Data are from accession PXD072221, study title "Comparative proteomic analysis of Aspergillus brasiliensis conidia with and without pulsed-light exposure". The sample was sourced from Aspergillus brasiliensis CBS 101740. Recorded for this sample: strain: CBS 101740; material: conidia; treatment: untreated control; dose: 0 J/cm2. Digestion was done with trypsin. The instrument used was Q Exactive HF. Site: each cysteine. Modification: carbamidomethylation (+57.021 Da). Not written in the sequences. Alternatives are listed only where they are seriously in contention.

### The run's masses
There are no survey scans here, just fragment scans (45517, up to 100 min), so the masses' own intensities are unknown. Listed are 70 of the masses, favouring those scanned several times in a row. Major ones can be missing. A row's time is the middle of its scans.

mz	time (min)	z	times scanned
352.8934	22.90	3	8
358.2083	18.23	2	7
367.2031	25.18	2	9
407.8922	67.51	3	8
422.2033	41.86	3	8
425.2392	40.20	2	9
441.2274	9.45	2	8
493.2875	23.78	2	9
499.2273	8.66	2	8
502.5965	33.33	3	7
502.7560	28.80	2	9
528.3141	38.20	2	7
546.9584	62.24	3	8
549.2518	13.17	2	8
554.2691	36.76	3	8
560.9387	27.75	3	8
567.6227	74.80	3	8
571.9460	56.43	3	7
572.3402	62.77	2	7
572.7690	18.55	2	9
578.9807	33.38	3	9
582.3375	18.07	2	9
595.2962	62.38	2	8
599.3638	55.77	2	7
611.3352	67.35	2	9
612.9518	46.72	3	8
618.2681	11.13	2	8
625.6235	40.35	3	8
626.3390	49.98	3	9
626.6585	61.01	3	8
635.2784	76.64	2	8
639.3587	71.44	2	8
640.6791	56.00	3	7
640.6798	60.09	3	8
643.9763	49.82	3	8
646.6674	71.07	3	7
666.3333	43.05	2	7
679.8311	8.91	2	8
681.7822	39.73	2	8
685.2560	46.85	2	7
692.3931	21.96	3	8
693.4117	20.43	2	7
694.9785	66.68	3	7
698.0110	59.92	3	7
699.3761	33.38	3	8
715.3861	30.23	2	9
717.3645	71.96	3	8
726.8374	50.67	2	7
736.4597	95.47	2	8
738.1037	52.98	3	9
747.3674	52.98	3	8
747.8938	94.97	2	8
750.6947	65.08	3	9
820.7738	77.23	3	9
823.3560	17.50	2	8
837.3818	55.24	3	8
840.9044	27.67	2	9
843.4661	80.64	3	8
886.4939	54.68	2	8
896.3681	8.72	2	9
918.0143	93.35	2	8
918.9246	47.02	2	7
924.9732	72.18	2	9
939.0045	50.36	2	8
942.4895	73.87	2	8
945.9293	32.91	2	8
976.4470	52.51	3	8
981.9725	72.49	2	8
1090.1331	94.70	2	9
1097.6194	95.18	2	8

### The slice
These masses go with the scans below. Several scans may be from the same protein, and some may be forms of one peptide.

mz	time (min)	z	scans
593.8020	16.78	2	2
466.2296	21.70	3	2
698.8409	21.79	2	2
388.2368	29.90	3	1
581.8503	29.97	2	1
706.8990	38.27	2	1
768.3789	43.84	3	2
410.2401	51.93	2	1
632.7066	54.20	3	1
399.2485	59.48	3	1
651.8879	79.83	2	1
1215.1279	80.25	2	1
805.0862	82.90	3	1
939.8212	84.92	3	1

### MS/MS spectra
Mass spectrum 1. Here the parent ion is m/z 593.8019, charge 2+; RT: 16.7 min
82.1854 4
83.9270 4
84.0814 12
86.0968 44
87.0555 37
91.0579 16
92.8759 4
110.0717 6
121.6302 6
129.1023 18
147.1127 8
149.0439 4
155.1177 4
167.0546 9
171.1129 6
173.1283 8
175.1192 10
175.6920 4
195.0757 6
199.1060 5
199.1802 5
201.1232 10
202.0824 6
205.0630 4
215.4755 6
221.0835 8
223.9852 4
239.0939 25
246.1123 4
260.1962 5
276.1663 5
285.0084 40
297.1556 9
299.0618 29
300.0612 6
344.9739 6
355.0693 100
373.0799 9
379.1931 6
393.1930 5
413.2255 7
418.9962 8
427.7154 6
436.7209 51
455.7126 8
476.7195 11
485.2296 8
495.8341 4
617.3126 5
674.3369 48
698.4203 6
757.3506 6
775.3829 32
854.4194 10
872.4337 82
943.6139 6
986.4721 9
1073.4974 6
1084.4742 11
Match: LSNPTGGFHTR
Probability: 99%
From: Ribosomal protein L30 ferredoxin-like fold domain-containing protein (ASPBRDRAFT_24561, A0A1L9UYV3)
Explained peaks: {"immonium L/I": 86.0968, "immonium N": 87.0555, "immonium H": 110.0717, "internal PT-CO": 171.1129, "a2": 173.1283, "y1": 175.1192, "internal PT": 199.1060, "b2": 201.1232, "internal SN": 202.0824, "y2": 276.1663, "b3-H2O": 297.1556, "y7-H2O^2": 379.1931, "y3": 413.2255, "y8-H2O^2": 427.7154, "y8^2": 436.7209, "y9-NH3^2": 485.2296, "y5": 617.3126, "y6": 674.3369, "b8-NH3": 757.3506, "y7": 775.3829, "y8-H2O": 854.4194, "y8": 872.4337, "y9": 986.4721, "y10": 1073.4974}

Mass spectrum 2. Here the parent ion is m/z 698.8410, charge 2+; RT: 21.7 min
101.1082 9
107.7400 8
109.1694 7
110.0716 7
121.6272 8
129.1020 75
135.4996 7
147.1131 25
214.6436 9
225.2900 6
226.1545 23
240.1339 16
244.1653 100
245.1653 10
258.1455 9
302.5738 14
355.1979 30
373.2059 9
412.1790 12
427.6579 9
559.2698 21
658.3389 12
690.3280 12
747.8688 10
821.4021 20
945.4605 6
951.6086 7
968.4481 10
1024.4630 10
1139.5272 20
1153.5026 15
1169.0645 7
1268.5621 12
Match: KEGNFYVADEPK
Probability: 99%
From: Ribosomal protein L30 ferredoxin-like fold domain-containing protein (ASPBRDRAFT_24561, A0A1L9UYV3)
Explained peaks: {"a1": 101.1082, "y1-H2O": 129.1020, "y1": 147.1131, "y2-H2O": 226.1545, "b2-H2O": 240.1339, "y2": 244.1653, "b2": 258.1455, "y3-H2O": 355.1979, "y3": 373.2059, "b4-NH3": 412.1790, "y5": 559.2698, "y6": 658.3389, "parent-NH3^2": 690.3280, "y7": 821.4021, "b9": 1024.4630, "y10": 1139.5272, "b10": 1153.5026, "y11": 1268.5621}

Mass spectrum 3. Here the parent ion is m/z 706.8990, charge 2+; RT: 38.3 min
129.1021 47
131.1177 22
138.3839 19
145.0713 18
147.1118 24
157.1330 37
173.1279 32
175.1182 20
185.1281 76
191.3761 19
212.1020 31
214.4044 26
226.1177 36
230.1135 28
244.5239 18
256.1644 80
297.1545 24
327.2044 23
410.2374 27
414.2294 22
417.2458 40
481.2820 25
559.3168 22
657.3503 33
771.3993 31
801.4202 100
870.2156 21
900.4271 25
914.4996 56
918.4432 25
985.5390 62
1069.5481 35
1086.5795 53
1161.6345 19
Match: LAAATALGNAAAGNVK
Probability: 99%
From: TATA-binding protein interacting (TIP20) domain-containing protein (ASPBRDRAFT_111874, A0A1L9V0S9)
Explained peaks: {"y1-H2O": 129.1021, "y1": 147.1118, "a2": 157.1330, "b2": 185.1281, "b3": 256.1644, "b4": 327.2044, "b5-H2O": 410.2374, "y4": 417.2458, "b6-H2O": 481.2820, "y6": 559.3168, "y9": 801.4202, "y10": 914.4996, "y11": 985.5390, "y12-NH3": 1069.5481, "y12": 1086.5795}

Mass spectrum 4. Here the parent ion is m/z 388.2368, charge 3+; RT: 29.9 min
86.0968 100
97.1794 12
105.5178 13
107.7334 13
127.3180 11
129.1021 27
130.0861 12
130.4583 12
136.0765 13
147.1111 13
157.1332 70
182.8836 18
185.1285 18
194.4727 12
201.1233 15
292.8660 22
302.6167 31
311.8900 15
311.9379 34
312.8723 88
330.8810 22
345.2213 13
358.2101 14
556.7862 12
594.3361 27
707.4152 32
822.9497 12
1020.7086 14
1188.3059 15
Match: AIGTLLVHGGPK
Probability: 90%
From: TATA-binding protein interacting (TIP20) domain-containing protein (ASPBRDRAFT_111874, A0A1L9V0S9)
Explained peaks: {"immonium L/I": 86.0968, "y1-H2O": 129.1021, "y1-NH3": 130.0861, "y1": 147.1111, "a2": 157.1332, "b2": 185.1285, "y4": 358.2101, "y6": 594.3361, "y7": 707.4152}

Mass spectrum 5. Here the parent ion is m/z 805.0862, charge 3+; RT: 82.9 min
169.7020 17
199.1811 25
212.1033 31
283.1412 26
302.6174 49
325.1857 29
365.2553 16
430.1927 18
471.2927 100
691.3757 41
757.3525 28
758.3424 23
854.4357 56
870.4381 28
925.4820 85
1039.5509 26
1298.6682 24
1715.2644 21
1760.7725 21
Match: ATQEMLTIINPYIAYGYPNLK
Probability: 90%
From: Ribosomal protein L30 ferredoxin-like fold domain-containing protein (ASPBRDRAFT_24561, A0A1L9UYV3)
Explained peaks: {"internal NP": 212.1033, "b3-H2O": 283.1412, "internal INP": 325.1857, "b4": 430.1927, "y4": 471.2927, "y6": 691.3757, "b7-H2O": 757.3525, "b7-NH3": 758.3424, "y7": 854.4357, "b8-H2O": 870.4381, "y8": 925.4820, "y11": 1298.6682}

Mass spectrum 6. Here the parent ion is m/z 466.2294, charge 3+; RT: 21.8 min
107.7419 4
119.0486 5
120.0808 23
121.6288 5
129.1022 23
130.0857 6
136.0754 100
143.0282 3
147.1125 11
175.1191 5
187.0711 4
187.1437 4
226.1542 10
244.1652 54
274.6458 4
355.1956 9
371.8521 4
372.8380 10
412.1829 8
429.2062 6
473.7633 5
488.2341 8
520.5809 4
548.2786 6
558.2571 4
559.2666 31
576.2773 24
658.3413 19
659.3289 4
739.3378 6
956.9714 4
Same neutral mass as scan 2, in a different charge state and at about the same time. The peaks in common include that scan's y1, y2, y5 and y6.
Match: KEGNFYVADEPK
Probability: 99%
From: Ribosomal protein L30 ferredoxin-like fold domain-containing protein (ASPBRDRAFT_24561, A0A1L9UYV3)
Explained peaks: {"immonium F": 120.0808, "y1-H2O": 129.1022, "y1-NH3": 130.0857, "immonium Y": 136.0754, "y1": 147.1125, "internal EG": 187.0711, "y2-H2O": 226.1542, "y2": 244.1652, "y3-H2O": 355.1956, "b4-NH3": 412.1829, "b4": 429.2062, "y4": 488.2341, "a5": 548.2786, "y5": 559.2666, "b5": 576.2773, "y6": 658.3413, "b6": 739.3378}

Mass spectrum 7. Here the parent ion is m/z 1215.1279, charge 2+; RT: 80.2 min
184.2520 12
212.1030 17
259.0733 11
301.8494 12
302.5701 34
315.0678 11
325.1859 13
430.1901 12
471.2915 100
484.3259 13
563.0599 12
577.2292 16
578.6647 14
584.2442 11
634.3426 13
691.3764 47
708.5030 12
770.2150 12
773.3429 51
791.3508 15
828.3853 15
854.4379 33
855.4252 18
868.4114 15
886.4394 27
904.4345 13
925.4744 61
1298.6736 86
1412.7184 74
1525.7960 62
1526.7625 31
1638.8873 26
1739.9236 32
Relative to scan 5, this peptide measures about 16.00 Da heavier. The peaks in common include that scan's b4, y4, y6, y7, y8 and y11.
Match: ATQEM[Oxidation]LTIINPYIAYGYPNLK
Probability: 99%
From: Ribosomal protein L30 ferredoxin-like fold domain-containing protein (ASPBRDRAFT_24561, A0A1L9UYV3)
Explained peaks: {"internal NP": 212.1030, "internal INP": 325.1859, "b4": 430.1901, "y4": 471.2915, "b5": 577.2292, "y6": 691.3764, "b7-H2O": 773.3429, "b7": 791.3508, "y7": 854.4379, "b8-H2O": 886.4394, "b8": 904.4345, "y8": 925.4744, "y11": 1298.6736, "y12": 1412.7184, "y13": 1525.7960, "y14": 1638.8873, "y15": 1739.9236}

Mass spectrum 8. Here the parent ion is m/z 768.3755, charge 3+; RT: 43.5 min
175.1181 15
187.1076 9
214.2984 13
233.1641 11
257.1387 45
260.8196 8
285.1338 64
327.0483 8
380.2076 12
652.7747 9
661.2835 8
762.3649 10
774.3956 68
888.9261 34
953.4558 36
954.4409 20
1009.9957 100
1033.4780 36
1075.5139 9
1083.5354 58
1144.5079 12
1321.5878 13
Match: HFIEGGDYGNREENINGLIR
Probability: 90%
From: Ribosomal protein L30 ferredoxin-like fold domain-containing protein (ASPBRDRAFT_24561, A0A1L9UYV3)
Explained peaks: {"y1": 175.1181, "a2": 257.1387, "b2": 285.1338, "b3-H2O": 380.2076, "parent-H2O^3": 762.3649, "y13^2": 774.3956, "y16^2": 888.9261, "y17^2": 953.4558, "y18^2": 1009.9957, "y19^2": 1083.5354}

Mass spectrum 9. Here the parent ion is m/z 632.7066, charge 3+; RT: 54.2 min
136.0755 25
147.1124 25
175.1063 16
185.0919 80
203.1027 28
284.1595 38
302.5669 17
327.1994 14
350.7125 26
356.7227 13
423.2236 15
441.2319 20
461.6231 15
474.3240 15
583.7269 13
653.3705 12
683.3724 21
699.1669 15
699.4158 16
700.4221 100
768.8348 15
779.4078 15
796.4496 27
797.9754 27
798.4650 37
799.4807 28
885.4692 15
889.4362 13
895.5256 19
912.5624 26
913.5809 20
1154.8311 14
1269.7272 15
Match: TTVPTKEQVLVPETLLK
Probability: 99%
From: Ribosomal protein L30 ferredoxin-like fold domain-containing protein (ASPBRDRAFT_24561, A0A1L9UYV3)
Explained peaks: {"y1": 147.1124, "a2": 175.1063, "b2-H2O": 185.0919, "b2": 203.1027, "b3-H2O": 284.1595, "internal PTK": 327.1994, "y6^2": 350.7125, "internal PETL": 441.2319, "y4": 474.3240, "internal PTKEQV": 683.3724, "y6": 700.4221, "y14^2": 797.9754, "y7": 799.4807, "b8": 885.4692, "y8": 912.5624}

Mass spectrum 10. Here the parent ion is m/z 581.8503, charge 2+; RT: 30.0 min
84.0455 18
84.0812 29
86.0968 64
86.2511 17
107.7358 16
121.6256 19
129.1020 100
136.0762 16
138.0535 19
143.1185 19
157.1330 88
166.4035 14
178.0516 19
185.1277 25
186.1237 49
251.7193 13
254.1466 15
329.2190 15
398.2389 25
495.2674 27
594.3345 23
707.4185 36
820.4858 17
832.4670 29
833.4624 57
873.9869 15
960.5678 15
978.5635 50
The same neutral mass as scan 4, in a different charge state and at about the same time. Shared peaks include that scan's b2, y6 and y7.
Match: AIGTLLVHGGPK
Probability: 90%
From: TATA-binding protein interacting (TIP20) domain-containing protein (ASPBRDRAFT_111874, A0A1L9V0S9)
Explained peaks: {"immonium K-NH3": 84.0812, "immonium L/I": 86.0968, "y1-H2O": 129.1020, "a2": 157.1330, "b2": 185.1277, "y5": 495.2674, "y6": 594.3345, "y7": 707.4185, "y10-H2O": 960.5678, "y10": 978.5635}

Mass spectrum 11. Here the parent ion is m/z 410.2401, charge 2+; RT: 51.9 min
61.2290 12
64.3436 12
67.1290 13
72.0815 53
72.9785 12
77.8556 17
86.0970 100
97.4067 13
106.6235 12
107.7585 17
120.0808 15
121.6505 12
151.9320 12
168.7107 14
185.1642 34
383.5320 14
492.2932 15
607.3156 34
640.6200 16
Match: LVDGLFR
Probability: 55%
From: Uncharacterized protein (ASPBRDRAFT_199676, A0A1L9U8G4), if the peptide is right
Explained peaks: {"immonium V": 72.0815, "immonium L/I": 86.0970, "immonium F": 120.0808, "a2": 185.1642, "y4": 492.2932, "y5": 607.3156}

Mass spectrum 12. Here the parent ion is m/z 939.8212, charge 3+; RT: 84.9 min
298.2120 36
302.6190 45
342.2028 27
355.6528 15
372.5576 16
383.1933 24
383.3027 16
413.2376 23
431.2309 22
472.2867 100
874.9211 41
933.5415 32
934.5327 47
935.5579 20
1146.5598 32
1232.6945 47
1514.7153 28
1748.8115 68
Match: LALIDPVAYIPHFQDYLSSSDPSIR
Probability: 60%
From: TATA-binding protein interacting (TIP20) domain-containing protein (ASPBRDRAFT_111874, A0A1L9V0S9), if the peptide is right
Explained peaks: {"b3": 298.2120, "internal LID": 342.2028, "internal DPVA": 383.1933, "internal ALID": 413.2376, "internal PVAY": 431.2309, "y4": 472.2867, "y15^2": 874.9211, "y20^2": 1146.5598, "y13": 1514.7153, "y15": 1748.8115}

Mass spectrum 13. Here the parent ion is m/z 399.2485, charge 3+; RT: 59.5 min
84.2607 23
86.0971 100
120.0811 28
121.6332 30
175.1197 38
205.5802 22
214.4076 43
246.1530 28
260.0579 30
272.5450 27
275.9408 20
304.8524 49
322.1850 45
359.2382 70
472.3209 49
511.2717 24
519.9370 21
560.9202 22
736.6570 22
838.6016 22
Match: AIHVFGVLLAR
Probability: 99%
From: TATA-binding protein interacting (TIP20) domain-containing protein (ASPBRDRAFT_111874, A0A1L9V0S9)
Explained peaks: {"immonium L/I": 86.0971, "immonium F": 120.0811, "y1": 175.1197, "y2": 246.1530, "b3": 322.1850, "y3": 359.2382, "y4": 472.3209}

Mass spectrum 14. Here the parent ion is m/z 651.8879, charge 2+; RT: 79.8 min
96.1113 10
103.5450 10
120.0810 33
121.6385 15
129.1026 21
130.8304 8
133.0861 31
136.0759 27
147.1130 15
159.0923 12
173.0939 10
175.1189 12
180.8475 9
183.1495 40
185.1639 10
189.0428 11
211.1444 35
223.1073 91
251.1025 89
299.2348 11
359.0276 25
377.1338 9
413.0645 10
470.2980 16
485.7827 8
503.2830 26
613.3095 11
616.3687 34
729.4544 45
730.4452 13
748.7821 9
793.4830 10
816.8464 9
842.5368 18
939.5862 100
Match: SYLPIILGGLEK
Probability: 99%
From: TATA-binding protein interacting (TIP20) domain-containing protein (ASPBRDRAFT_111874, A0A1L9V0S9)
Explained peaks: {"y1-H2O": 129.1026, "immonium Y": 136.0759, "y1": 147.1130, "internal LP-CO": 183.1495, "internal LP": 211.1444, "a2": 223.1073, "b2": 251.1025, "y9^2": 470.2980, "y5": 503.2830, "y6": 616.3687, "y7": 729.4544, "y8": 842.5368, "y9": 939.5862}

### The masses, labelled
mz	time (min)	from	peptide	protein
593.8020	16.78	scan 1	LSNPTGGFHTR	Ribosomal protein L30 ferredoxin-like fold domain-containing protein (A0A1L9UYV3)
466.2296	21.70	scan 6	KEGNFYVADEPK	Ribosomal protein L30 ferredoxin-like fold domain-containing protein (A0A1L9UYV3)
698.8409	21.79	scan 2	KEGNFYVADEPK	Ribosomal protein L30 ferredoxin-like fold domain-containing protein (A0A1L9UYV3)
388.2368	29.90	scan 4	AIGTLLVHGGPK	TATA-binding protein interacting (TIP20) domain-containing protein (A0A1L9V0S9)
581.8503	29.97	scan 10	AIGTLLVHGGPK	TATA-binding protein interacting (TIP20) domain-containing protein (A0A1L9V0S9)
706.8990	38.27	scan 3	LAAATALGNAAAGNVK	TATA-binding protein interacting (TIP20) domain-containing protein (A0A1L9V0S9)
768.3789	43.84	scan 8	HFIEGGDYGNREENINGLIR	Ribosomal protein L30 ferredoxin-like fold domain-containing protein (A0A1L9UYV3)
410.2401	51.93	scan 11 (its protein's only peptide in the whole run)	LVDGLFR (uncertain)	Uncharacterized protein (A0A1L9U8G4), if the peptide is right (rests on one peptide)
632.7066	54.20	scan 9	TTVPTKEQVLVPETLLK	Ribosomal protein L30 ferredoxin-like fold domain-containing protein (A0A1L9UYV3)
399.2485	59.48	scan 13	AIHVFGVLLAR	TATA-binding protein interacting (TIP20) domain-containing protein (A0A1L9V0S9)
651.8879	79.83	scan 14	SYLPIILGGLEK	TATA-binding protein interacting (TIP20) domain-containing protein (A0A1L9V0S9)
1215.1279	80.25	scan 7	ATQEM[Oxidation]LTIINPYIAYGYPNLK	Ribosomal protein L30 ferredoxin-like fold domain-containing protein (A0A1L9UYV3)
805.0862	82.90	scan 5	ATQEMLTIINPYIAYGYPNLK	Ribosomal protein L30 ferredoxin-like fold domain-containing protein (A0A1L9UYV3)
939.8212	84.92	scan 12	LALIDPVAYIPHFQDYLSSSDPSIR (uncertain)	TATA-binding protein interacting (TIP20) domain-containing protein (A0A1L9V0S9), if the peptide is right

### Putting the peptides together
- Scans 1, 2, 5, 6, 7, 8 and 9: 5 peptides of Ribosomal protein L30 ferredoxin-like fold domain-containing protein (ASPBRDRAFT_24561, A0A1L9UYV3). These scans cover residues 6-22, 79-90, 130-150, 215-225 and 229-248 of its 251 residues.
- Scans 3, 4, 10, 13 and 14: 4 peptides of TATA-binding protein interacting (TIP20) domain-containing protein (ASPBRDRAFT_111874, A0A1L9V0S9). These scans cover residues 408-418, 617-628 and 687-714 of its 1035 residues. Scan 12 may belong here too.